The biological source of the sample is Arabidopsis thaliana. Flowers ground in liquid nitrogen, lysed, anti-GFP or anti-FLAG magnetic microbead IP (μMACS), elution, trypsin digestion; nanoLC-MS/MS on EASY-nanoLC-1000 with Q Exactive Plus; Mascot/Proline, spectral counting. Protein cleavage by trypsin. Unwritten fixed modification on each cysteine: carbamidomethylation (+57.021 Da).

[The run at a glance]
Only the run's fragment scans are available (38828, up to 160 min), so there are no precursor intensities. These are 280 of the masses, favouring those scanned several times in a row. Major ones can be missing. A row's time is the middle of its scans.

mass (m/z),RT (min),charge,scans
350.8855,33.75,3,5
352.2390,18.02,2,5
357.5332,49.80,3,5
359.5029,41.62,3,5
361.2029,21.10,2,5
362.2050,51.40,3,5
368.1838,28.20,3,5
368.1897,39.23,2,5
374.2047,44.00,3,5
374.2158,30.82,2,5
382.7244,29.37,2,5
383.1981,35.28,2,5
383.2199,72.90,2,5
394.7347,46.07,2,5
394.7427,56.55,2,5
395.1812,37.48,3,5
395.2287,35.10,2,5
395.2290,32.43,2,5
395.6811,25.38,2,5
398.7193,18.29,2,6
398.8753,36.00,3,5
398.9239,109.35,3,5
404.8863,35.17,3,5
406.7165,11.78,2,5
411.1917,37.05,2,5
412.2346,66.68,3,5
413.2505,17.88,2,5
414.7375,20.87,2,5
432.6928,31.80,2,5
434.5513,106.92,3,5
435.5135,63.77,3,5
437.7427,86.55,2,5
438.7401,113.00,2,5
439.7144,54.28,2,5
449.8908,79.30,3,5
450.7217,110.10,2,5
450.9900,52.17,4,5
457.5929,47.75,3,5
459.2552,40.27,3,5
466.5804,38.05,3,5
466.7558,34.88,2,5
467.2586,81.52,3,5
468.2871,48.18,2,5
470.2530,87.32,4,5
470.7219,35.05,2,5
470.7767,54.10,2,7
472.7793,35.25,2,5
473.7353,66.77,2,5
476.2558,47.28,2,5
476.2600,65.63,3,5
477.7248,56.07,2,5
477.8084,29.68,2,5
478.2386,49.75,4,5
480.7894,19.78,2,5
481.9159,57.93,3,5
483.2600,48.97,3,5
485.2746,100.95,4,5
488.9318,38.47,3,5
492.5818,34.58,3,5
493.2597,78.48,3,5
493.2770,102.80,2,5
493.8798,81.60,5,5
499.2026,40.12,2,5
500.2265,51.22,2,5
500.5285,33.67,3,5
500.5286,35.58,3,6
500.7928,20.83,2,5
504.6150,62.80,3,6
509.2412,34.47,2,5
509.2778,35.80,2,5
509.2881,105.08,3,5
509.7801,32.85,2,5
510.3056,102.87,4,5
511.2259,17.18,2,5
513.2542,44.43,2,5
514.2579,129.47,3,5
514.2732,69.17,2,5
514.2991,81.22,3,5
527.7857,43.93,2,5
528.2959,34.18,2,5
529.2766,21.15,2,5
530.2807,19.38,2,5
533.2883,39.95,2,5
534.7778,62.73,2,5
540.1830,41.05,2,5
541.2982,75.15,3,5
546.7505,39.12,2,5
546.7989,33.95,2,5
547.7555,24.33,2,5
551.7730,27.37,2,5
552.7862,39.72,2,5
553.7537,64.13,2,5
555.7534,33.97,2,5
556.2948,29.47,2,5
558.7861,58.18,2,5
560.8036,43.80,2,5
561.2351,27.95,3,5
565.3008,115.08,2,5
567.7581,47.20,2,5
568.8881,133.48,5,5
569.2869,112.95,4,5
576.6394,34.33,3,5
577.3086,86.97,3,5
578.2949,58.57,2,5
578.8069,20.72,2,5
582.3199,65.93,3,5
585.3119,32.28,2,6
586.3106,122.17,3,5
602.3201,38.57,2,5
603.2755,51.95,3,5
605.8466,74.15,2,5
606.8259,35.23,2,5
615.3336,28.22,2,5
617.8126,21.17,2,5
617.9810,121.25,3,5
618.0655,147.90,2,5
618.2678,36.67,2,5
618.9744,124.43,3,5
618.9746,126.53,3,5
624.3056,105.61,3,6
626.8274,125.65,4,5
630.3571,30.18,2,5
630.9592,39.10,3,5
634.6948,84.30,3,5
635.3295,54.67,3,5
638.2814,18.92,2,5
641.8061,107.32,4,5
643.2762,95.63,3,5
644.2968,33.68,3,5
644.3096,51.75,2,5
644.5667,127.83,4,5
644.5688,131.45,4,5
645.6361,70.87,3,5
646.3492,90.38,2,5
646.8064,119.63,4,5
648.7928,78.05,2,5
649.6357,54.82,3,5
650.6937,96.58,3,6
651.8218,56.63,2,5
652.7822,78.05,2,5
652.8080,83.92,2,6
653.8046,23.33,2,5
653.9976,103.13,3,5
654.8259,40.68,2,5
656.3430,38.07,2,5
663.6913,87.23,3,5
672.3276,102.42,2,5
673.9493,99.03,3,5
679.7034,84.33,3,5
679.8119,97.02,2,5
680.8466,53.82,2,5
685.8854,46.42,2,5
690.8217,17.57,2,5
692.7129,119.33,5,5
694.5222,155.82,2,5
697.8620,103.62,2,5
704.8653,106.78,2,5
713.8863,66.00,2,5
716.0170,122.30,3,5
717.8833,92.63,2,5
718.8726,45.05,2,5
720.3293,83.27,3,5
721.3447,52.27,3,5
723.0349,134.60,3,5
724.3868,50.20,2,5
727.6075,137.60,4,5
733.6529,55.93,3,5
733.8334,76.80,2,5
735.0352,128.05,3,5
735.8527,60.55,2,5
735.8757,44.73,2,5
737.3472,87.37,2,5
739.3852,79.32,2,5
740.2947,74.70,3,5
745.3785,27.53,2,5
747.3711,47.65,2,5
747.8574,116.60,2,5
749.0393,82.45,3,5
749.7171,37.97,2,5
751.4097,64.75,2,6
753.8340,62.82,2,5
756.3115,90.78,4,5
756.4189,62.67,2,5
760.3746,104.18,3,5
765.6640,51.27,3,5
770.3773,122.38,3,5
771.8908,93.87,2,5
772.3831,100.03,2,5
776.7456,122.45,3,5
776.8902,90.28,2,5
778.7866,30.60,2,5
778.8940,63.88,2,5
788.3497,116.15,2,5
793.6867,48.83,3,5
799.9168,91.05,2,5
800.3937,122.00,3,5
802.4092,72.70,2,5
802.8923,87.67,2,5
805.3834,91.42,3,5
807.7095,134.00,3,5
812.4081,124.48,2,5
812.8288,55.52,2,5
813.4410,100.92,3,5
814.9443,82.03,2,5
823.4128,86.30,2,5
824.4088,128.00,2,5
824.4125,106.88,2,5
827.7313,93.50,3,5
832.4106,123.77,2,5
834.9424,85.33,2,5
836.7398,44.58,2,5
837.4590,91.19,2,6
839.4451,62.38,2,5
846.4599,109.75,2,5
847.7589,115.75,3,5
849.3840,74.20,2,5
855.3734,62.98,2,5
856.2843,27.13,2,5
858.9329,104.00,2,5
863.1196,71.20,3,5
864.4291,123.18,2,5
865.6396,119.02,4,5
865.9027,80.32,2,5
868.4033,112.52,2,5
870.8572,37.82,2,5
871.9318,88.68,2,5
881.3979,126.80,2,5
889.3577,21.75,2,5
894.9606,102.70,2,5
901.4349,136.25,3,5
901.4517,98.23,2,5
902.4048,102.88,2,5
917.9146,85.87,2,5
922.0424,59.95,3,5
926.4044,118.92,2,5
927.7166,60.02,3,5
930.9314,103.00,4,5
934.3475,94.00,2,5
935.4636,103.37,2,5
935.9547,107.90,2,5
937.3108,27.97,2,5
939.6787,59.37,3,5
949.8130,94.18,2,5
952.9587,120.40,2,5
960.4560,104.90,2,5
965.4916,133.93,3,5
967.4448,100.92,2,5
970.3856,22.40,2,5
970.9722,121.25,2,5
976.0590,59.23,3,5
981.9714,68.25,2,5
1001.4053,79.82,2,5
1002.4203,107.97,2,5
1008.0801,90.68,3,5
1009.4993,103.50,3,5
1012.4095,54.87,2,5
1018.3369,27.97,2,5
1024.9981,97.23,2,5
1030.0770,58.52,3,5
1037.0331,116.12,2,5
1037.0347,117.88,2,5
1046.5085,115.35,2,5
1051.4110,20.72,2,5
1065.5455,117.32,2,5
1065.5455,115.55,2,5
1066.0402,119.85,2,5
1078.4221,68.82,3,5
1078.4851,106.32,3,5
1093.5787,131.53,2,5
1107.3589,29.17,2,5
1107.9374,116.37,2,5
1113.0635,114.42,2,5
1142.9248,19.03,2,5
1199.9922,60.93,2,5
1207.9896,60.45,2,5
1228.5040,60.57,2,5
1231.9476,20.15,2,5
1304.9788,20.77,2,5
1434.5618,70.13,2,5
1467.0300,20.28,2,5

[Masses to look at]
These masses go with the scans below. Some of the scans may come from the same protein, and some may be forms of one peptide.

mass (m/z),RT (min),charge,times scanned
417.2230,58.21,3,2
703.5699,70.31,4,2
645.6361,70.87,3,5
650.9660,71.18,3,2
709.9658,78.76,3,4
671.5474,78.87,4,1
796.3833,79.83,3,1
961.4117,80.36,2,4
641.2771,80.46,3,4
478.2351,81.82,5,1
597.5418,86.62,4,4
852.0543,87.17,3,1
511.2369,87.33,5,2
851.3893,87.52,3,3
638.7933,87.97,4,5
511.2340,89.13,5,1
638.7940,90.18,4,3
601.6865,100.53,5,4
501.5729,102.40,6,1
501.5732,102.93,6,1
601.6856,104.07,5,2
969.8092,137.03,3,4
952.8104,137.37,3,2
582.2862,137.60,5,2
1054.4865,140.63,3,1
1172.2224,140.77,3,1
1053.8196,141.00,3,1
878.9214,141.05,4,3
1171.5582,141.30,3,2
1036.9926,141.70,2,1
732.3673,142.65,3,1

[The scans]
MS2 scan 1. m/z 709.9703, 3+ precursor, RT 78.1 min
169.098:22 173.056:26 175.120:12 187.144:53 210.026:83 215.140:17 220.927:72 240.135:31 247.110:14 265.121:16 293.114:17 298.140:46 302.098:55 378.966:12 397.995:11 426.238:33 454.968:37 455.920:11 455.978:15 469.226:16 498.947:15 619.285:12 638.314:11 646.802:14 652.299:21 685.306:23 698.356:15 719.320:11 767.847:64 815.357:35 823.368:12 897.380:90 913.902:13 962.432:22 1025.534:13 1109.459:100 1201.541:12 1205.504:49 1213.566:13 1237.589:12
Peptide call: DGEYEPAEKPDPDTDYMR, good, 90%
Annotated peaks:
175.120: y(1)+
469.226: y(3)+
685.306: y(5)+
897.380: y(7)+
1109.459: y(9)+
619.285: y(10)++
719.320: y(12)++
767.847: y(13)++
913.902: y(15)++
173.056: b(2)+
302.098: b(3)+
823.368: y(14)-H2O++
298.140: internal EPA
426.238: internal PAEK
638.314: internal PAEKPD

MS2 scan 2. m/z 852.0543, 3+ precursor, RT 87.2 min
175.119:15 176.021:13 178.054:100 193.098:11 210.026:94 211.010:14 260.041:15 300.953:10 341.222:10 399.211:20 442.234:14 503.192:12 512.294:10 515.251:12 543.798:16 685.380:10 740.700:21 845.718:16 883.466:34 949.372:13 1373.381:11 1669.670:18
Peptide call: SMDGARDSEIAMGGYQPHHLSHR with an M+2 precursor, tentative, 45% / SMDGARDSEIAMGGYQ(+0.98)PHHLSHR with an M+1 precursor, speculative, 15%
Annotated peaks for the first candidate:
175.119: y(1)+
399.211: y(3)+
512.294: y(4)+
883.466: y(7)+
442.234: y(7)++
949.372: b(9)+
845.718: prec-NH3+++

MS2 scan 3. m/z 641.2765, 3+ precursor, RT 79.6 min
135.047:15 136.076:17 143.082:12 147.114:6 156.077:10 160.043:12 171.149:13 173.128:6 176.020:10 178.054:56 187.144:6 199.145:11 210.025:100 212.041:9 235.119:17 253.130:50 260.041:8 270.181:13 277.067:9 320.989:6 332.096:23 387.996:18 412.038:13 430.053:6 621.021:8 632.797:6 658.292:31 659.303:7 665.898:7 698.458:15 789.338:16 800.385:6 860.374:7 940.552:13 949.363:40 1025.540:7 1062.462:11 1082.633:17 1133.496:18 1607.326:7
Peptide call: SMDGARDSEIAMGGYQPH, good, 90%
Annotated peaks:
156.077: y(1)+
253.130: y(2)+
658.292: y(6)+
789.338: y(7)+
860.374: y(8)+
949.363: b(9)+
1062.462: b(10)+
1133.496: b(11)+
235.119: y(2)-H2O+
136.076: immonium Y

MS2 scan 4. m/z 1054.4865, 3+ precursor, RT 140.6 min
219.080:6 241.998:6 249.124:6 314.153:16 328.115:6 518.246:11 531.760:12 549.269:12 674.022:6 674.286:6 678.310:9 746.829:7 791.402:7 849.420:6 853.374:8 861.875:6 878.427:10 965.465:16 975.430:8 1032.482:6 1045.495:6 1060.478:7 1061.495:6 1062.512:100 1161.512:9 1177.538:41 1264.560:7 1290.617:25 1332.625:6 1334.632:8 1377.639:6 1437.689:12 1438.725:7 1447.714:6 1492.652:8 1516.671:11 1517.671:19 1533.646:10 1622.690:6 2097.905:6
Peptide call: MSLWYEHLGM(+15.99)LDETFLDPSSLECIEK with an M+2 precursor, good, 90% / MSLWYEH(+15.99)LGMLDETFLDPSSLECIEK with an M+2 precursor, speculative, 5%
Annotated peaks for the first candidate:
549.269: y(4)+
678.310: y(5)+
791.402: y(6)+
878.427: y(7)+
965.465: y(8)+
1062.512: y(9)+
531.760: y(9)++
1177.538: y(10)+
1290.617: y(11)+
1437.689: y(12)+
219.080: b(2)+
518.246: b(4)+
1060.478: b(8)+
1264.560: b(10)+
1377.639: b(11)+
1492.652: b(12)+
746.829: b(12)++
861.875: b(14)++
2097.905: b(17)+
1045.495: y(9)-NH3+
314.153: b(3)-H2O+
1032.482: prec-CH4SO+++
249.124: internal TF

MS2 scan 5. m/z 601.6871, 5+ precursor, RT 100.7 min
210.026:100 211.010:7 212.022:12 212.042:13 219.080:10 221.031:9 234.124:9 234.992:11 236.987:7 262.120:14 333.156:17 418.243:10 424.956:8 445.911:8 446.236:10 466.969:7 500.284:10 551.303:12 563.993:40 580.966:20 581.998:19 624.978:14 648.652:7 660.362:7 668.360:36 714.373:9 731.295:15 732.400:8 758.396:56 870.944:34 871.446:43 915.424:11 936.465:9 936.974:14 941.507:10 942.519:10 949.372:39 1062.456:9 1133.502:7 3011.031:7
Relative to scan 3, the neutral mass is about 1082.59 Da heavier. The peaks in common include that scan's b(9)+, b(10)+ and b(11)+.
Peptide call: SMDGARDSEIAMGGYQPHHLSHRQPAR, good, 90%
Annotated peaks:
551.303: y(9)++
668.360: y(11)++
445.911: y(11)+++
870.944: y(15)++
580.966: y(15)+++
936.465: y(16)++
219.080: b(2)+
949.372: b(9)+
1062.456: b(10)+
1133.502: b(11)+
871.446: y(15)++ isotope
936.974: y(16)++ isotope

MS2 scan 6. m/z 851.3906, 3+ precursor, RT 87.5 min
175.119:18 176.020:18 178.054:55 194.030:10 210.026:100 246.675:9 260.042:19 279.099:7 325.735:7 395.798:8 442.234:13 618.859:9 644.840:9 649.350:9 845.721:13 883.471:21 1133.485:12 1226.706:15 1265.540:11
Peptide call: SMDGARDSEIAMGGYQPHHLSHR, tentative, 60%
Annotated peaks:
175.119: y(1)+
649.350: y(5)+
442.234: y(7)++
1133.485: b(11)+

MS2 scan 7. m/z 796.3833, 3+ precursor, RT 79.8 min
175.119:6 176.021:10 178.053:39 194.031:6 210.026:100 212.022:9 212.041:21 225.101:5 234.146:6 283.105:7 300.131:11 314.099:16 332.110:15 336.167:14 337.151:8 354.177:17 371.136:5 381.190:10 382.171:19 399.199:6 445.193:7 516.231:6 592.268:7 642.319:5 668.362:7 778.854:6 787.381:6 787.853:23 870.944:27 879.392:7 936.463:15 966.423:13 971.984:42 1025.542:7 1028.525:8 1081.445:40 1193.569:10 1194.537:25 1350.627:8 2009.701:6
Relative to scan 5, this peptide measures about 617.27 Da lighter. The peaks in common include scan 5's y(11)++, y(15)++ and y(16)++. Shifted by that mass: scan 5's b(9)+ to 332.110 (b(3)+ here), b(10)+ to 445.193 (b(4)+ here), b(11)+ to 516.231 (b(5)+ here).
Peptide call: DSEIAMGGYQPHHLSHRQPAR, good, 90%
Annotated peaks:
175.119: y(1)+
668.362: y(11)++
870.944: y(15)++
936.463: y(16)++
971.984: y(17)++
1028.525: y(18)++
332.110: b(3)+
445.193: b(4)+
516.231: b(5)+
314.099: b(3)-H2O+

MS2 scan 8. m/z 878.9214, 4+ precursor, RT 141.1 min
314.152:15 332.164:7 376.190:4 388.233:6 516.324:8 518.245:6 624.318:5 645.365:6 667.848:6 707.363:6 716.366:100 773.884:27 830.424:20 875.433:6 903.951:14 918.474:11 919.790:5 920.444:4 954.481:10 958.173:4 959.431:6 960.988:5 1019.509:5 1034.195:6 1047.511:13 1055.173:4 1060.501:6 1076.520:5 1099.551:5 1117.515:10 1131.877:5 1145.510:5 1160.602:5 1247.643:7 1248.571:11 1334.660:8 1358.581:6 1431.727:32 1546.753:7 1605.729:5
Peptide call: MSLWYEHLGMLDETFLDPSSLECIEKVNR, firm, 99%
Annotated peaks:
388.233: y(3)+
516.324: y(4)+
645.365: y(5)+
918.474: y(7)+
1047.511: y(8)+
1160.602: y(9)+
1247.643: y(10)+
624.318: y(10)++
1334.660: y(11)+
667.848: y(11)++
1431.727: y(12)+
716.366: y(12)++
1546.753: y(13)+
773.884: y(13)++
830.424: y(14)++
903.951: y(15)++
954.481: y(16)++
1076.520: y(18)++
332.164: b(3)+
518.245: b(4)+
1060.501: b(8)+
1117.515: b(9)+
1248.571: b(10)+
1605.729: b(13)+
707.363: y(12)-H2O++
314.152: b(3)-H2O+
376.190: internal FLD

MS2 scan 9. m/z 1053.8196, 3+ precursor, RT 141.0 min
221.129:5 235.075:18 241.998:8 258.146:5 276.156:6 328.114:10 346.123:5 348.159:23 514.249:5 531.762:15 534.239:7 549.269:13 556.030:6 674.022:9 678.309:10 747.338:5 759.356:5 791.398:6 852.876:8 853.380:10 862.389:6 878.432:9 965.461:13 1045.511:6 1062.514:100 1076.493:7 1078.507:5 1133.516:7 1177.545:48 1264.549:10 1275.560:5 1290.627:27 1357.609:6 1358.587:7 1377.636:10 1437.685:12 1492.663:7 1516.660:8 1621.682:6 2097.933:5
Peptide call: M(+15.99)SLWYEHLGMLDETFLDPSSLECIEK, firm, 99%
Annotated peaks:
276.156: y(2)+
549.269: y(4)+
678.309: y(5)+
791.398: y(6)+
878.432: y(7)+
965.461: y(8)+
1062.514: y(9)+
531.762: y(9)++
1177.545: y(10)+
1290.627: y(11)+
1437.685: y(12)+
235.075: b(2)+
348.159: b(3)+
534.239: b(4)+
1076.493: b(8)+
1133.516: b(9)+
1264.549: b(10)+
1377.636: b(11)+
1492.663: b(12)+
2097.933: b(17)+
258.146: y(2)-H2O+
852.876: b(14)-H2O++
328.114: internal DET-H2O
346.123: internal DET
514.249: internal PSSLE
853.380: b(14)-H2O++ isotope

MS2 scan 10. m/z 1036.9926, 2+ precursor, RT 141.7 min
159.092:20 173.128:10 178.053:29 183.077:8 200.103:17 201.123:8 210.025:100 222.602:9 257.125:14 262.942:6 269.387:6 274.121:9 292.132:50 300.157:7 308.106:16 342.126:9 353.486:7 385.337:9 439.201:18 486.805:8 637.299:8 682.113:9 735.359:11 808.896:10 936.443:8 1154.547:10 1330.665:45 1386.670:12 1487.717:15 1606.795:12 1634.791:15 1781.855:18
Peptide call: AQGLEEDPRNYLTFFCL, firm, 99%
Annotated peaks:
292.132: y(2)+
439.201: y(3)+
1330.665: y(10)+
200.103: b(2)+
257.125: b(3)+
637.299: b(11)++
1386.670: b(12)+
1487.717: b(13)+
1634.791: b(14)+
1781.855: b(15)+
274.121: y(2)-H2O+
183.077: b(2)-NH3+
735.359: b(13)-H2O++
808.896: b(14)-H2O++
1606.795: a(14)+
300.157: internal GLE
308.106: internal FC

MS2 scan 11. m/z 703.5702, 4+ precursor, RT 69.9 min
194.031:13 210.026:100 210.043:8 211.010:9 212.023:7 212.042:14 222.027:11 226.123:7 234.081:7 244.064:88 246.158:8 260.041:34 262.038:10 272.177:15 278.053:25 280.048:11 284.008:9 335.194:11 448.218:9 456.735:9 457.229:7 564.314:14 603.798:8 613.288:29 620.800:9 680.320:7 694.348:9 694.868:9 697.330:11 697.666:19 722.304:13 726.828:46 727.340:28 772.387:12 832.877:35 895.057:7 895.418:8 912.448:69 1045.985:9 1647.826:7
Peptide call: KDGEYEPAEKPDPDTDYMRAQEAR, good, 90%
Annotated peaks:
246.158: y(2)+
620.800: y(10)++
726.828: y(12)++
832.877: y(14)++
697.330: y(18)+++
895.057: y(23)+++
722.304: b(6)+
680.320: b(12)++
226.123: b(2)-H2O+
697.666: y(18)+++ isotope

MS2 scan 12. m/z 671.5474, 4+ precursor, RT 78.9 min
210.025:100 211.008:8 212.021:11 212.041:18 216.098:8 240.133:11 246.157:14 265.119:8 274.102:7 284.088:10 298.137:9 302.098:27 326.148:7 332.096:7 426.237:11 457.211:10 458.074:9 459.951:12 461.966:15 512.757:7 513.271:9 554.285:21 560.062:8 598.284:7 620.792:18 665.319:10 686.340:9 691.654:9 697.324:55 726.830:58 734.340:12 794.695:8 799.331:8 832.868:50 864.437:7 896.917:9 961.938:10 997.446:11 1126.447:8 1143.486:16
Against scan 11, the neutral mass is about 128.09 Da lighter. The peaks in common include scan 11's y(2)+, y(10)++, y(12)++, y(14)++ and y(18)+++.
Peptide call: DGEYEPAEKPDPDTDYMRAQEAR, good, 90%
Annotated peaks:
246.157: y(2)+
512.757: y(8)++
620.792: y(10)++
726.830: y(12)++
832.868: y(14)++
896.917: y(15)++
598.284: y(15)+++
697.324: y(18)+++
794.695: y(20)+++
302.098: b(3)+
284.088: b(3)-H2O+
274.102: a(3)+
298.137: internal EPA
426.237: internal PAEK

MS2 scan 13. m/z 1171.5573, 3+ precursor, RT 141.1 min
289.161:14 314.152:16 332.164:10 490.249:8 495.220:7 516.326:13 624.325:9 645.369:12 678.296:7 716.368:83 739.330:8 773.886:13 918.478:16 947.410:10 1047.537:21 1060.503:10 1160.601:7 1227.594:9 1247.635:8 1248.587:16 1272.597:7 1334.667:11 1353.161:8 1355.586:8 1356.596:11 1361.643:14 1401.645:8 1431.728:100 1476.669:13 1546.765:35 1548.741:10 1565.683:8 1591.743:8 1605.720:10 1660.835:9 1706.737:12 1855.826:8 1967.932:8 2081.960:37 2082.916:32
The same neutral mass as scan 8, at another charge and at about the same time. The peaks in common include scan 8's y(9)+, y(10)+, y(10)++, y(11)+, y(12)+, y(12)++, y(13)+ and y(13)++.
Peptide call: MSLWYEHLGMLDETFLDPSSLECIEKVNR, firm, 99%
Annotated peaks:
289.161: y(2)+
516.326: y(4)+
645.369: y(5)+
918.478: y(7)+
1047.537: y(8)+
1160.601: y(9)+
1247.635: y(10)+
624.325: y(10)++
1334.667: y(11)+
1431.728: y(12)+
716.368: y(12)++
1546.765: y(13)+
773.886: y(13)++
332.164: b(3)+
947.410: b(7)+
1060.503: b(8)+
1361.643: b(11)+
1476.669: b(12)+
1605.720: b(13)+
1706.737: b(14)+
2081.960: b(17)+
314.152: b(3)-H2O+

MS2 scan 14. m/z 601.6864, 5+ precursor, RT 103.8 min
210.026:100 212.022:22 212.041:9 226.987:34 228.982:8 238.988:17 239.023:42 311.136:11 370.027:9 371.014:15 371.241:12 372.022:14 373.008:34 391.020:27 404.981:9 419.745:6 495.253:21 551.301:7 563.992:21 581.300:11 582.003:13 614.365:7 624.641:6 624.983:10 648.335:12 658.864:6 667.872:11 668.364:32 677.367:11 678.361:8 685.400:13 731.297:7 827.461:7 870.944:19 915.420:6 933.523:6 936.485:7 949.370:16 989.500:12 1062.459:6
The same precursor as scan 5, but 3 min later. The peaks in common include that scan's b(9)+, b(10)+, y(9)++, y(11)++ and y(15)++.
Peptide call: SMDGARDSEIAMGGYQPHHLSHRQPAR, tentative, 60%
Annotated peaks:
551.301: y(9)++
668.364: y(11)++
870.944: y(15)++
624.641: y(16)+++
648.335: y(17)+++
949.370: b(9)+
1062.459: b(10)+

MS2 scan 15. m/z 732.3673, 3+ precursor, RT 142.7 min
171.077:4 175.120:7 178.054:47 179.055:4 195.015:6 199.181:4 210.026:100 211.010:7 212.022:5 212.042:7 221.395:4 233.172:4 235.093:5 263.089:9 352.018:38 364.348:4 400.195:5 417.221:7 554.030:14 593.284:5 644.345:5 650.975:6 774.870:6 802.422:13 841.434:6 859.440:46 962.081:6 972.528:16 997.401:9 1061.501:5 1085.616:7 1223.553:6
Peptide call: MMIVDDEYIIIGSANINQR, firm, 99%
Annotated peaks:
175.120: y(1)+
417.221: y(3)+
644.345: y(5)+
802.422: y(7)+
859.440: y(8)+
972.528: y(9)+
1085.616: y(10)+
263.089: b(2)+
997.401: b(8)+
1223.553: b(10)+
400.195: y(3)-NH3+
841.434: y(8)-H2O+
235.093: a(2)+

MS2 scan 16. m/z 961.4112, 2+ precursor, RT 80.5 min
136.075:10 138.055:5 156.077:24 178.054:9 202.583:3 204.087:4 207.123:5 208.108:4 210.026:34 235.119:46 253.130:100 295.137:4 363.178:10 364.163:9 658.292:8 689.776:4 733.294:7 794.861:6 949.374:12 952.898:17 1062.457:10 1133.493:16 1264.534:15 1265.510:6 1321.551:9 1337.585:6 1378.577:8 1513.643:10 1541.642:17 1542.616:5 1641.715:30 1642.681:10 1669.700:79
The same neutral mass as scan 3, in a different charge state. Recurring here: that scan's b(9)+, b(10)+, b(11)+, y(1)+, y(2)+ and y(6)+.
Peptide call: SMDGARDSEIAMGGYQPH, firm, 99%
Annotated peaks:
156.077: y(1)+
253.130: y(2)+
658.292: y(6)+
794.861: y(15)++
733.294: b(7)+
949.374: b(9)+
1062.457: b(10)+
1133.493: b(11)+
1264.534: b(12)+
1321.551: b(13)+
1378.577: b(14)+
1541.642: b(15)+
1669.700: b(16)+
235.119: y(2)-H2O+
363.178: y(3)-H2O+
364.163: y(3)-NH3+
1513.643: a(15)+
952.898: prec-NH3++
136.075: immonium Y

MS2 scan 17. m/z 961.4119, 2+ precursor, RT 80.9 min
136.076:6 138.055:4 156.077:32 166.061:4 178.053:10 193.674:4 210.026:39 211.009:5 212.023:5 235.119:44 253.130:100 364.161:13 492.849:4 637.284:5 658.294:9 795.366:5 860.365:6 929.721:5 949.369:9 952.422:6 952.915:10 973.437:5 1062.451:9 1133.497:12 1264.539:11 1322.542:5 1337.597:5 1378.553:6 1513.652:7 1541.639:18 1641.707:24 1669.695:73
Same precursor as scan 16 and at about the same time. The peaks in common include scan 16's b(10)+, b(11)+, b(12)+, b(15)+, b(16)+, y(1)+, y(2)+ and y(6)+.
Peptide call: SMDGARDSEIAMGGYQPH, good, 90%
Annotated peaks:
156.077: y(1)+
253.130: y(2)+
658.294: y(6)+
860.365: y(8)+
949.369: b(9)+
1062.451: b(10)+
1133.497: b(11)+
1264.539: b(12)+
1541.639: b(15)+
1669.695: b(16)+
235.119: y(2)-H2O+
364.161: y(3)-NH3+
1641.707: a(16)+
136.076: immonium Y

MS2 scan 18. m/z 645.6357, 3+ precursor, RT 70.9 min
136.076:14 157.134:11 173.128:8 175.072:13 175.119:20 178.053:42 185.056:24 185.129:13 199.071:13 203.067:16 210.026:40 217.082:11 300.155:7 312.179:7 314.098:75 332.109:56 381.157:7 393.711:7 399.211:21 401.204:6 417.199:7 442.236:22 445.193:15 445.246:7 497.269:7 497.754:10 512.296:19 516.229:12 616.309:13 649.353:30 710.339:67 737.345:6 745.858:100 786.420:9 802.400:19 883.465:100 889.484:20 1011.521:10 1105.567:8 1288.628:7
Relative to scan 7, this peptide measures about 452.24 Da lighter. Recurring here: scan 7's b(3)+, b(4)+, b(5)+ and y(1)+. Shifted by that mass, divided by the ion's charge: scan 7's y(11)++ to 442.236 (y(7)++ here), y(16)++ to 710.339 (y(12)++ here), y(17)++ to 745.858 (y(13)++ here), y(18)++ to 802.400 (y(14)++ here).
Peptide call: DSEIAMGGYQPHHLSHR, firm, 99%
Annotated peaks:
175.119: y(1)+
312.179: y(2)+
399.211: y(3)+
512.296: y(4)+
649.353: y(5)+
393.711: y(6)++
883.465: y(7)+
442.236: y(7)++
1011.521: y(8)+
616.309: y(10)++
1288.628: y(11)+
710.339: y(12)++
745.858: y(13)++
802.400: y(14)++
203.067: b(2)+
332.109: b(3)+
445.193: b(4)+
516.229: b(5)+
497.754: y(8)-NH3++
737.345: y(13)-NH3++
185.056: b(2)-H2O+
314.098: b(3)-H2O+
175.072: a(2)+
417.199: a(4)+
157.134: internal IA-CO
185.129: internal IA
199.071: internal SE-H2O
217.082: internal SE
401.204: internal SEIA
136.076: immonium Y

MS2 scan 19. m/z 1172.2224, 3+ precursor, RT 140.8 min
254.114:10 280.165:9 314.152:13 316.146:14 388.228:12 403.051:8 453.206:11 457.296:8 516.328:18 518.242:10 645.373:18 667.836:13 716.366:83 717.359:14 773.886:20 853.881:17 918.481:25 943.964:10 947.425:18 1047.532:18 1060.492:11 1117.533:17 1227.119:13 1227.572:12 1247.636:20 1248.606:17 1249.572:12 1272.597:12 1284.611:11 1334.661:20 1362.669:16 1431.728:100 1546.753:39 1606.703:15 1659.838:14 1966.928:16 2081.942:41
Peptide call: MSLWYEHLGMLDETFLDPSSLECIEKVNR with an M+2 precursor, firm, 99%
Annotated peaks:
388.228: y(3)+
516.328: y(4)+
645.373: y(5)+
918.481: y(7)+
1047.532: y(8)+
1247.636: y(10)+
1334.661: y(11)+
667.836: y(11)++
1431.728: y(12)+
716.366: y(12)++
1546.753: y(13)+
773.886: y(13)++
1659.838: y(14)+
518.242: b(4)+
947.425: b(7)+
1060.492: b(8)+
1117.533: b(9)+
853.881: b(14)++
1966.928: b(16)+
2081.942: b(17)+
314.152: b(3)-H2O+

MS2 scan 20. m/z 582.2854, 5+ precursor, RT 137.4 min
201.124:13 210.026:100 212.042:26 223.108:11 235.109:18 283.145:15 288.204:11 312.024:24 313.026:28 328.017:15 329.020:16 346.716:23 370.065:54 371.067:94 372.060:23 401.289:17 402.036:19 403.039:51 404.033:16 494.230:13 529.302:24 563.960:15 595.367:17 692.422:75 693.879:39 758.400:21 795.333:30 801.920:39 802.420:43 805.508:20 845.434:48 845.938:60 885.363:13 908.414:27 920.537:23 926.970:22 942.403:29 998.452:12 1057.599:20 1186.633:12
Peptide call: ISDKYWDFYSSESLEHDLPGHLLR, firm, 99%
Annotated peaks:
288.204: y(2)+
401.289: y(3)+
595.367: y(5)+
692.422: y(6)+
346.716: y(6)++
805.508: y(7)+
920.537: y(8)+
1057.599: y(9)+
529.302: y(9)++
1186.633: y(10)+
693.879: y(12)++
758.400: y(13)++
801.920: y(14)++
845.434: y(15)++
563.960: y(15)+++
926.970: y(16)++
201.124: b(2)+
908.414: b(7)+
494.230: internal SDKY
802.420: y(14)++ isotope
845.938: y(15)++ isotope

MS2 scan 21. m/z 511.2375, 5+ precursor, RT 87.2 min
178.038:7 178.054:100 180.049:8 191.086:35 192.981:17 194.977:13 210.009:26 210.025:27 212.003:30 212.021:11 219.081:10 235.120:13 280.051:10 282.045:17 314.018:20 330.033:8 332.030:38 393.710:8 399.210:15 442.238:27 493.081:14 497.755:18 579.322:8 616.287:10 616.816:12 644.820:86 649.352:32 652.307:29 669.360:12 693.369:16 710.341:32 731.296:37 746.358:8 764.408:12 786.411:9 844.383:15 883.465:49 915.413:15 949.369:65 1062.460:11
Against scan 5, this peptide measures about 452.25 Da lighter. Recurring here: scan 5's b(2)+, b(9)+ and b(10)+. Shifted by that mass, divided by the ion's charge: that scan's y(11)++ to 442.238 (y(7)++ here), y(15)++ to 644.820 (y(11)++ here), y(16)++ to 710.341 (y(12)++ here).
Peptide call: SMDGARDSEIAMGGYQPHHLSHR, good, 90%
Annotated peaks:
399.210: y(3)+
649.352: y(5)+
786.411: y(6)+
393.710: y(6)++
883.465: y(7)+
442.238: y(7)++
644.820: y(11)++
710.341: y(12)++
219.081: b(2)+
949.369: b(9)+
1062.460: b(10)+
497.755: y(8)-NH3++
191.086: a(2)+
235.120: internal PH

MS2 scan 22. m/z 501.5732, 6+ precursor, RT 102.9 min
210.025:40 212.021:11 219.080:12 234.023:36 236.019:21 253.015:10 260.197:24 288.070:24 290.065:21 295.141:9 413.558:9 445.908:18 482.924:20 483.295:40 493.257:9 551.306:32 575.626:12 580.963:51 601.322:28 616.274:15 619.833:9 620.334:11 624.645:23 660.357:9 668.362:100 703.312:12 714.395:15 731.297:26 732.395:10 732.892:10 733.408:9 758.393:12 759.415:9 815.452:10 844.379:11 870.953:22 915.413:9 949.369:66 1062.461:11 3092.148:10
Same neutral mass as scan 5, at another charge, but 2 min later. Recurring here: that scan's b(2)+, b(9)+, b(10)+, y(9)++, y(11)++, y(11)+++, y(15)++ and y(15)+++.
Peptide call: SMDGARDSEIAMGGYQPHHLSHRQPAR, good, 90%
Annotated peaks:
551.306: y(9)++
619.833: y(10)++
413.558: y(10)+++
668.362: y(11)++
445.908: y(11)+++
732.395: y(12)++
870.953: y(15)++
580.963: y(15)+++
624.645: y(16)+++
219.080: b(2)+
949.369: b(9)+
1062.461: b(10)+
620.334: y(10)++ isotope
732.892: y(12)++ isotope

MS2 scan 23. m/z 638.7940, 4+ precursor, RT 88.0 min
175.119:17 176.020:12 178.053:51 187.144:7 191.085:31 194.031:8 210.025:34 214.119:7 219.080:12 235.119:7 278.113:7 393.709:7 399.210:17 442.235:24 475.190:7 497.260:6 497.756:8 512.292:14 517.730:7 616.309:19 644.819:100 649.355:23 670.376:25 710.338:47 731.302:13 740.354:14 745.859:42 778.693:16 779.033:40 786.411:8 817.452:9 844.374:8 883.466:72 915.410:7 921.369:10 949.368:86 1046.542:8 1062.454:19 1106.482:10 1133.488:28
Same neutral mass as scan 21, at another charge. The peaks in common include scan 21's y(3)+, y(5)+, y(6)+, y(6)++, y(7)+, y(7)++, y(11)++ and y(12)++.
Peptide call: SMDGARDSEIAMGGYQPHHLSHR, firm, 99%
Annotated peaks:
175.119: y(1)+
399.210: y(3)+
512.292: y(4)+
649.355: y(5)+
786.411: y(6)+
393.709: y(6)++
883.466: y(7)+
442.235: y(7)++
616.309: y(10)++
644.819: y(11)++
710.338: y(12)++
745.859: y(13)++
740.354: y(20)+++
778.693: y(21)+++
219.080: b(2)+
949.368: b(9)+
475.190: b(9)++
1062.454: b(10)+
1133.488: b(11)+
497.260: y(8)-H2O++
497.756: y(8)-NH3++
191.085: a(2)+
921.369: a(9)+
235.119: internal PH
278.113: internal GGY
779.033: y(21)+++ isotope

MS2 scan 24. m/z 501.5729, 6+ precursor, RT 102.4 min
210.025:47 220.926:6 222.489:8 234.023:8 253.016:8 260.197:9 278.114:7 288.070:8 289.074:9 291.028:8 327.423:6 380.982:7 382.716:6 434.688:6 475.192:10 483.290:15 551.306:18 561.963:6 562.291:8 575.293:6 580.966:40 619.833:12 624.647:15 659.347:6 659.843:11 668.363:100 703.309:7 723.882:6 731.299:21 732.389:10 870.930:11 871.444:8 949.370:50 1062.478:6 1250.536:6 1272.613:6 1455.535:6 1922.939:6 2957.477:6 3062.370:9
The same precursor as scan 22. The peaks in common include scan 22's b(9)+, y(9)++, y(10)++, y(11)++, y(12)++, y(15)+++ and y(16)+++.
Peptide call: SMDGARDSEIAMGGYQPHHLSHRQPAR, good, 90%
Annotated peaks:
382.716: y(6)++
551.306: y(9)++
619.833: y(10)++
668.363: y(11)++
732.389: y(12)++
561.963: y(14)+++
870.930: y(15)++
580.966: y(15)+++
624.647: y(16)+++
949.370: b(9)+
475.192: b(9)++
659.347: y(11)-H2O++
659.843: y(11)-NH3++
723.882: y(12)-NH3++
278.114: internal GGY

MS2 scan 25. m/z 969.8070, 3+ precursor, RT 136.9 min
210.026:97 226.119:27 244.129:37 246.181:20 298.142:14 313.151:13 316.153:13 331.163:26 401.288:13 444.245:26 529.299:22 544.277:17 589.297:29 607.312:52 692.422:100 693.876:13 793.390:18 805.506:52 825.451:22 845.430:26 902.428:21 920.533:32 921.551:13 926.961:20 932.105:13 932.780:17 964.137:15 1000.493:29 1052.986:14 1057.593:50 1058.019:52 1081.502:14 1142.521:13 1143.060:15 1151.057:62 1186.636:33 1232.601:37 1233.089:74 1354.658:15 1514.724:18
Same neutral mass as scan 20, in a different charge state. Recurring here: scan 20's y(7)+, y(8)+, y(9)+, y(9)++, y(10)+, y(12)++, y(15)++ and y(16)++.
Peptide call: ISDKYWDFYSSESLEHDLPGHLLR, firm, 99%
Annotated peaks:
401.288: y(3)+
692.422: y(6)+
805.506: y(7)+
920.533: y(8)+
1057.593: y(9)+
529.299: y(9)++
1186.636: y(10)+
693.876: y(12)++
845.430: y(15)++
926.961: y(16)++
1000.493: y(17)++
1058.019: y(18)++
1151.057: y(19)++
1232.601: y(20)++
932.105: y(23)+++
316.153: b(3)+
444.245: b(4)+
607.312: b(5)+
793.390: b(6)+
1142.521: y(19)-NH3++
298.142: b(3)-H2O+
589.297: b(5)-H2O+
964.137: prec-NH3+++
244.129: internal DK
313.151: internal SDK-H2O
331.163: internal SDK

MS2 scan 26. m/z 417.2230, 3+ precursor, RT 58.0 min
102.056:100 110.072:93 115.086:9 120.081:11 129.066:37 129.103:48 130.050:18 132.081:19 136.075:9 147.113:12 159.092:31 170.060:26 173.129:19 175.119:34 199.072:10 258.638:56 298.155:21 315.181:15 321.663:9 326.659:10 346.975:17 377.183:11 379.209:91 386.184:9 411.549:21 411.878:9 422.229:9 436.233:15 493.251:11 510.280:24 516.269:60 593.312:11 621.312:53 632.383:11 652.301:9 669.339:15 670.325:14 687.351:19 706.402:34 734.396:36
Peptide call: (-17.03)-QPARGQIHGFR, firm, 99%
Annotated peaks:
175.119: y(1)+
379.209: y(3)+
516.269: y(4)+
258.638: y(4)++
315.181: y(5)++
436.233: b(4)+
493.251: b(5)+
621.312: b(6)+
734.396: b(7)+
706.402: a(7)+
411.549: prec-NH3+++
510.280: internal PARGQ
110.072: immonium H
120.081: immonium F

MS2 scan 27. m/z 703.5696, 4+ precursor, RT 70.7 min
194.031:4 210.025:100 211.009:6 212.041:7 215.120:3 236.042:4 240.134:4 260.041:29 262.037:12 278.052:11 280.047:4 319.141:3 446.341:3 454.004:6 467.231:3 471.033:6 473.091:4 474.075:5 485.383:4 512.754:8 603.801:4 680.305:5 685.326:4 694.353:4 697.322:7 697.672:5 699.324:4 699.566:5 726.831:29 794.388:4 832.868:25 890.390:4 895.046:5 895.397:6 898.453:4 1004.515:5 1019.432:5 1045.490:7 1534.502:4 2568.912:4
The same precursor as scan 11. The peaks in common include scan 11's b(12)++, y(12)++, y(14)++, y(18)+++ and y(23)+++.
Peptide call: KDGEYEPAEKPDPDTDYMRAQEAR, good, 90%
Annotated peaks:
512.754: y(8)++
726.831: y(12)++
832.868: y(14)++
1045.490: y(18)++
697.322: y(18)+++
895.046: y(23)+++
890.390: b(8)+
1019.432: b(9)+
680.305: b(12)++
699.324: prec-NH3++++

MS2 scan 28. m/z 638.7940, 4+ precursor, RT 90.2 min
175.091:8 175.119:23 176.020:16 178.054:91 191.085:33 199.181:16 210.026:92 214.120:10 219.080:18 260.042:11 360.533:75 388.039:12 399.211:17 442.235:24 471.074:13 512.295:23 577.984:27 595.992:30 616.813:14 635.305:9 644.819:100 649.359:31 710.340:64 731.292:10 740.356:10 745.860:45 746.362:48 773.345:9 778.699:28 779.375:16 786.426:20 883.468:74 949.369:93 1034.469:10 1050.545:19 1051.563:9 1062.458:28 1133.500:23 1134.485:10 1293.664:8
The same precursor as scan 23, but 2 min later. The peaks in common include scan 23's y(5)+, y(7)+, y(7)++, y(11)++, y(12)++, y(13)++, y(20)+++ and y(21)+++.
Peptide call: SMDGARDSEIAMGGYQPHHLSHR, firm, 99%
Annotated peaks:
175.119: y(1)+
399.211: y(3)+
512.295: y(4)+
649.359: y(5)+
883.468: y(7)+
442.235: y(7)++
644.819: y(11)++
710.340: y(12)++
745.860: y(13)++
740.356: y(20)+++
778.699: y(21)+++
219.080: b(2)+
949.369: b(9)+
1062.458: b(10)+
1133.500: b(11)+
191.085: a(2)+
746.362: y(13)++ isotope

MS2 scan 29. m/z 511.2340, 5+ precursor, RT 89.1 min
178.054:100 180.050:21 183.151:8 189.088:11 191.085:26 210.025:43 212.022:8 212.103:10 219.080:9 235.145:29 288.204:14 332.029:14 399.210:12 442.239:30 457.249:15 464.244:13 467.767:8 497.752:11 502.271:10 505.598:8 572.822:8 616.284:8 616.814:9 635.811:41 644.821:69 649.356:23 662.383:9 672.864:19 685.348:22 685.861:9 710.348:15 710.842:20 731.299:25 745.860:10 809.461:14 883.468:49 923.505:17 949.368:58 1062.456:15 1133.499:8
Same neutral mass as scan 23, at another charge. Recurring here: scan 23's b(11)+, y(3)+, y(5)+, y(7)+, y(7)++, y(11)++, y(12)++ and y(13)++.
Peptide call: SMDGARDSEIAMGGYQPHHLSHR, good, 90%
Annotated peaks:
399.210: y(3)+
649.356: y(5)+
883.468: y(7)+
442.239: y(7)++
644.821: y(11)++
710.348: y(12)++
745.860: y(13)++
219.080: b(2)+
949.368: b(9)+
1062.456: b(10)+
1133.499: b(11)+
497.752: y(8)-NH3++
635.811: y(11)-H2O++
191.085: a(2)+

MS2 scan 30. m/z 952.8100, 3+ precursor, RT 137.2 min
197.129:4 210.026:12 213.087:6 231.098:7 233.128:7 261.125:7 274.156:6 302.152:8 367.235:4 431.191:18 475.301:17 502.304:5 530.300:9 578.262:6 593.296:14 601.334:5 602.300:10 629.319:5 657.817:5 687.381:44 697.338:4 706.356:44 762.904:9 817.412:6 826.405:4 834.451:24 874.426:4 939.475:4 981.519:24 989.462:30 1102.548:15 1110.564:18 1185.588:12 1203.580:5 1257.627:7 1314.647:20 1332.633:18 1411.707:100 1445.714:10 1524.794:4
Peptide call: YPIGVASEGDITELPGFEFFPDTKAR, fair, 80% / PYIGVASEGDITELPGFEFFPDTKAR, speculative, 15%
Annotated peaks for the first candidate:
475.301: y(4)+
687.381: y(6)+
834.451: y(7)+
981.519: y(8)+
1110.564: y(9)+
1257.627: y(10)+
629.319: y(10)++
1314.647: y(11)+
1411.707: y(12)+
706.356: y(12)++
1524.794: y(13)+
762.904: y(13)++
261.125: b(2)+
530.300: b(5)+
601.334: b(6)+
817.412: b(8)+
874.426: b(9)+
989.462: b(10)+
1102.548: b(11)+
1203.580: b(12)+
1332.633: b(13)+
1445.714: b(14)+
1185.588: b(12)-H2O+
233.128: a(2)+
502.304: a(5)+
213.087: internal PD
231.098: internal TE
302.152: internal PGF
367.235: internal PIGV
431.191: internal PGFE
578.262: internal PGFEF

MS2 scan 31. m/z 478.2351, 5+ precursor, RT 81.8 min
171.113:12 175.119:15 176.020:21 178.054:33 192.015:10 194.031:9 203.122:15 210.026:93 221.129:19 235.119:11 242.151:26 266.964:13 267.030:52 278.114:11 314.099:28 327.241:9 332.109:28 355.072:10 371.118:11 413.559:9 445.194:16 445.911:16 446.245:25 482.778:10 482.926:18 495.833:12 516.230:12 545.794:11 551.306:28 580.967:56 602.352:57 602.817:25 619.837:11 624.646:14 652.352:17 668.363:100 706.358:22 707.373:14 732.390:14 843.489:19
The same neutral mass as scan 7, at another charge, but 2 min later. The peaks in common include scan 7's b(3)+, b(4)+, b(5)+, y(1)+ and y(11)++.
Peptide call: DSEIAMGGYQPHHLSHRQPAR, firm, 99%
Annotated peaks:
175.119: y(1)+
482.778: y(8)++
551.306: y(9)++
619.837: y(10)++
413.559: y(10)+++
668.363: y(11)++
445.911: y(11)+++
732.390: y(12)++
580.967: y(15)+++
624.646: y(16)+++
332.109: b(3)+
445.194: b(4)+
516.230: b(5)+
314.099: b(3)-H2O+
278.114: internal GGY
446.245: y(11)+++ isotope

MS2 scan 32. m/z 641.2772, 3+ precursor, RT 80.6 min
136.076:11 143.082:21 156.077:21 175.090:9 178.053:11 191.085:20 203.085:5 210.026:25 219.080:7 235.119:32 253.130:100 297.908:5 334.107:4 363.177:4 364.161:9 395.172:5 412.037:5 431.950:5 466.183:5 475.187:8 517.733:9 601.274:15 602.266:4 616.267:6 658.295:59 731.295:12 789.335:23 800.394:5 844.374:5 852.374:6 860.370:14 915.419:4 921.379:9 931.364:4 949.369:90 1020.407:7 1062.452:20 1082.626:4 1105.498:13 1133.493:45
Same neutral mass as scan 17, in a different charge state and at about the same time. Recurring here: that scan's b(9)+, b(10)+, b(11)+, y(1)+, y(2)+, y(6)+ and y(8)+.
Peptide call: SMDGARDSEIAMGGYQPH, firm, 99%
Annotated peaks:
156.077: y(1)+
253.130: y(2)+
601.274: y(5)+
658.295: y(6)+
789.335: y(7)+
395.172: y(7)++
860.370: y(8)+
852.374: y(16)++
219.080: b(2)+
334.107: b(3)+
949.369: b(9)+
475.187: b(9)++
1062.452: b(10)+
1133.493: b(11)+
235.119: y(2)-H2O+
363.177: y(3)-H2O+
364.161: y(3)-NH3+
931.364: b(9)-H2O+
466.183: b(9)-H2O++
191.085: a(2)+
921.379: a(9)+
1105.498: a(11)+
175.090: internal AM-CO
203.085: internal AM
136.076: immonium Y

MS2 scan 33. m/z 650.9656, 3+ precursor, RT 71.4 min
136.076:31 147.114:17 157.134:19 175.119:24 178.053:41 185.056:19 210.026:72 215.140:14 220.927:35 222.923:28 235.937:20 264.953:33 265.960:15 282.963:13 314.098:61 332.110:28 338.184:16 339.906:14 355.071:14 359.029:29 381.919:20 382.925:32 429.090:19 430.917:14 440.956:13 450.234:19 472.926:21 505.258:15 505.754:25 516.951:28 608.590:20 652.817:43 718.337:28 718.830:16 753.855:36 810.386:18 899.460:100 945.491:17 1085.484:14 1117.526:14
Peptide call: DSEIAMGGYQPHH(+15.99)LSHR, speculative, 10% / DSEIAMGGYQPH(+15.99)HLSHR, speculative, 10% / DSEIAMGGYQPHHLSH(+15.99)R, speculative, 10%
Annotated peaks for the first candidate:
175.119: y(1)+
899.460: y(7)+
450.234: y(7)++
652.817: y(11)++
718.337: y(12)++
753.855: y(13)++
332.110: b(3)+
505.258: y(8)-H2O++
505.754: y(8)-NH3++
185.056: b(2)-H2O+
314.098: b(3)-H2O+
338.184: internal LSH
136.076: immonium Y

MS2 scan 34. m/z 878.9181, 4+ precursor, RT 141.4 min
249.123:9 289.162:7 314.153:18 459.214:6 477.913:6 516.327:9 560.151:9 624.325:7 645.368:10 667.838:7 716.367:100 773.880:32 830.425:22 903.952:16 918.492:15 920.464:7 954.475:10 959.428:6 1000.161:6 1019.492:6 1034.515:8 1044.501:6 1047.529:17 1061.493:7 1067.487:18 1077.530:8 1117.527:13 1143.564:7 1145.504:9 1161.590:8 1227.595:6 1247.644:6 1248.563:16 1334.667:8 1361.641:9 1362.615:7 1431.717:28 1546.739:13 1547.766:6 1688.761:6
Same neutral mass as scan 13, at another charge and at about the same time. Shared peaks include that scan's y(8)+, y(10)+, y(10)++, y(11)+, y(12)+, y(12)++, y(13)+ and y(13)++.
Peptide call: MSLWYEHLGMLDETFLDPSSLECIEKVNR, firm, 99%
Annotated peaks:
289.162: y(2)+
516.327: y(4)+
645.368: y(5)+
918.492: y(7)+
1047.529: y(8)+
1247.644: y(10)+
624.325: y(10)++
1334.667: y(11)+
667.838: y(11)++
1431.717: y(12)+
716.367: y(12)++
477.913: y(12)+++
1546.739: y(13)+
773.880: y(13)++
830.425: y(14)++
903.952: y(15)++
954.475: y(16)++
1117.527: b(9)+
1248.563: b(10)+
1361.641: b(11)+
1143.564: y(9)-NH3+
314.153: b(3)-H2O+
1688.761: b(14)-H2O+
249.123: internal TF

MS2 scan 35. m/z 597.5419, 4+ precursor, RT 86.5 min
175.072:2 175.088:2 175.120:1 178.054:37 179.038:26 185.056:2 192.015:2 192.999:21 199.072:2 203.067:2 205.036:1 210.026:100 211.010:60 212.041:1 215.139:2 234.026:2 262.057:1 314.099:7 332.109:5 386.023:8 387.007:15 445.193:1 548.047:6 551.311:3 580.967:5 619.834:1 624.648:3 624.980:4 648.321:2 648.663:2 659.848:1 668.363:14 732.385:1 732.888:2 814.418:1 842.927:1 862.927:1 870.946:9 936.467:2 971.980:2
Same neutral mass as scan 31, in a different charge state, but 5 min later. The peaks in common include that scan's b(4)+, y(1)+, y(9)++, y(10)++, y(11)++, y(12)++, y(15)+++ and y(16)+++.
Peptide call: DSEIAMGGYQPHHLSHRQPAR, firm, 99%
Annotated peaks:
175.120: y(1)+
551.311: y(9)++
619.834: y(10)++
668.363: y(11)++
732.385: y(12)++
870.946: y(15)++
580.967: y(15)+++
936.467: y(16)++
624.648: y(16)+++
971.980: y(17)++
648.321: y(17)+++
203.067: b(2)+
332.109: b(3)+
445.193: b(4)+
659.848: y(11)-NH3++
185.056: b(2)-H2O+
314.099: b(3)-H2O+
175.072: a(2)+
624.980: y(16)+++ isotope
732.888: y(12)++ isotope

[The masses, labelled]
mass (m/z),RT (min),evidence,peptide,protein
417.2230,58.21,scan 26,(-17.03)-QPARGQIHGFR,PLDALPHA1 (or a close relative)
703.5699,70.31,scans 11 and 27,KDGEYEPAEKPDPDTDYMRAQEAR,PLDALPHA1
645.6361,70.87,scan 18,DSEIAMGGYQPHHLSHR,PLDALPHA1
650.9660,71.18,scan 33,DSEIAMGGYQPHH(+15.99)LSHR (only a guess),"PLDALPHA1, if the peptide is right"
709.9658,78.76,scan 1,DGEYEPAEKPDPDTDYMR,PLDALPHA1
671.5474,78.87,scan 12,DGEYEPAEKPDPDTDYMRAQEAR,PLDALPHA1
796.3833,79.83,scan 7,DSEIAMGGYQPHHLSHRQPAR,PLDALPHA1
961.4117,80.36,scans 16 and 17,SMDGARDSEIAMGGYQPH,PLDALPHA1
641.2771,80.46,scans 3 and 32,SMDGARDSEIAMGGYQPH,PLDALPHA1
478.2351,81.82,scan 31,DSEIAMGGYQPHHLSHRQPAR,PLDALPHA1
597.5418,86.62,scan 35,DSEIAMGGYQPHHLSHRQPAR,PLDALPHA1
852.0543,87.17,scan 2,SMDGARDSEIAMGGYQPHHLSHR with an M+2 precursor (only a guess),"PLDALPHA1, if the peptide is right"
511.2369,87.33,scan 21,SMDGARDSEIAMGGYQPHHLSHR,PLDALPHA1
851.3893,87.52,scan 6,SMDGARDSEIAMGGYQPHHLSHR (uncertain),"PLDALPHA1, if the peptide is right"
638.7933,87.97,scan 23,SMDGARDSEIAMGGYQPHHLSHR,PLDALPHA1
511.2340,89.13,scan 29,SMDGARDSEIAMGGYQPHHLSHR,PLDALPHA1
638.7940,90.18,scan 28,SMDGARDSEIAMGGYQPHHLSHR,PLDALPHA1
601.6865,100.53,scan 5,SMDGARDSEIAMGGYQPHHLSHRQPAR,PLDALPHA1
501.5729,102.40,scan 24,SMDGARDSEIAMGGYQPHHLSHRQPAR,PLDALPHA1
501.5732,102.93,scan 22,SMDGARDSEIAMGGYQPHHLSHRQPAR,PLDALPHA1
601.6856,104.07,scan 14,SMDGARDSEIAMGGYQPHHLSHRQPAR (uncertain),"PLDALPHA1, if the peptide is right"
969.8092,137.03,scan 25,ISDKYWDFYSSESLEHDLPGHLLR,PLDALPHA1
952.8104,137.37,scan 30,YPIGVASEGDITELPGFEFFPDTKAR (uncertain),"PLDALPHA1, if the peptide is right"
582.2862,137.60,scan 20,ISDKYWDFYSSESLEHDLPGHLLR,PLDALPHA1
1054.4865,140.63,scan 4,MSLWYEHLGM(+15.99)LDETFLDPSSLECIEK with an M+2 precursor (site uncertain),PLDALPHA1
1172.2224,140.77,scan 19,MSLWYEHLGMLDETFLDPSSLECIEKVNR with an M+2 precursor,PLDALPHA1
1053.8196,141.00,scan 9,M(+15.99)SLWYEHLGMLDETFLDPSSLECIEK,PLDALPHA1
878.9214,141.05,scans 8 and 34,MSLWYEHLGMLDETFLDPSSLECIEKVNR,PLDALPHA1
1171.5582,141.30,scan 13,MSLWYEHLGMLDETFLDPSSLECIEKVNR,PLDALPHA1
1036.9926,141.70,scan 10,AQGLEEDPRNYLTFFCL,PLDALPHA1
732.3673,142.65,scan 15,MMIVDDEYIIIGSANINQR,PLDALPHA1 (or a close relative)

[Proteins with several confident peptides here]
- Scans 1, 3, 4, 5, 7, 8, 9, 10, 11, 12, 13, 15, 16, 17, 18, 19, 20, 21, 22, 23, 24, 25, 26, 27, 28, 29, 31, 32, 34 and 35: 14 peptides of Phospholipase D alpha 1 (PLDALPHA1, Q38882). These scans cover residues 608-624, 631-654 and 664-769 of its 810 residues. 2 of the peptides could also come from a close relative. Scans 2, 6, 14, 30 and 33 may belong here too.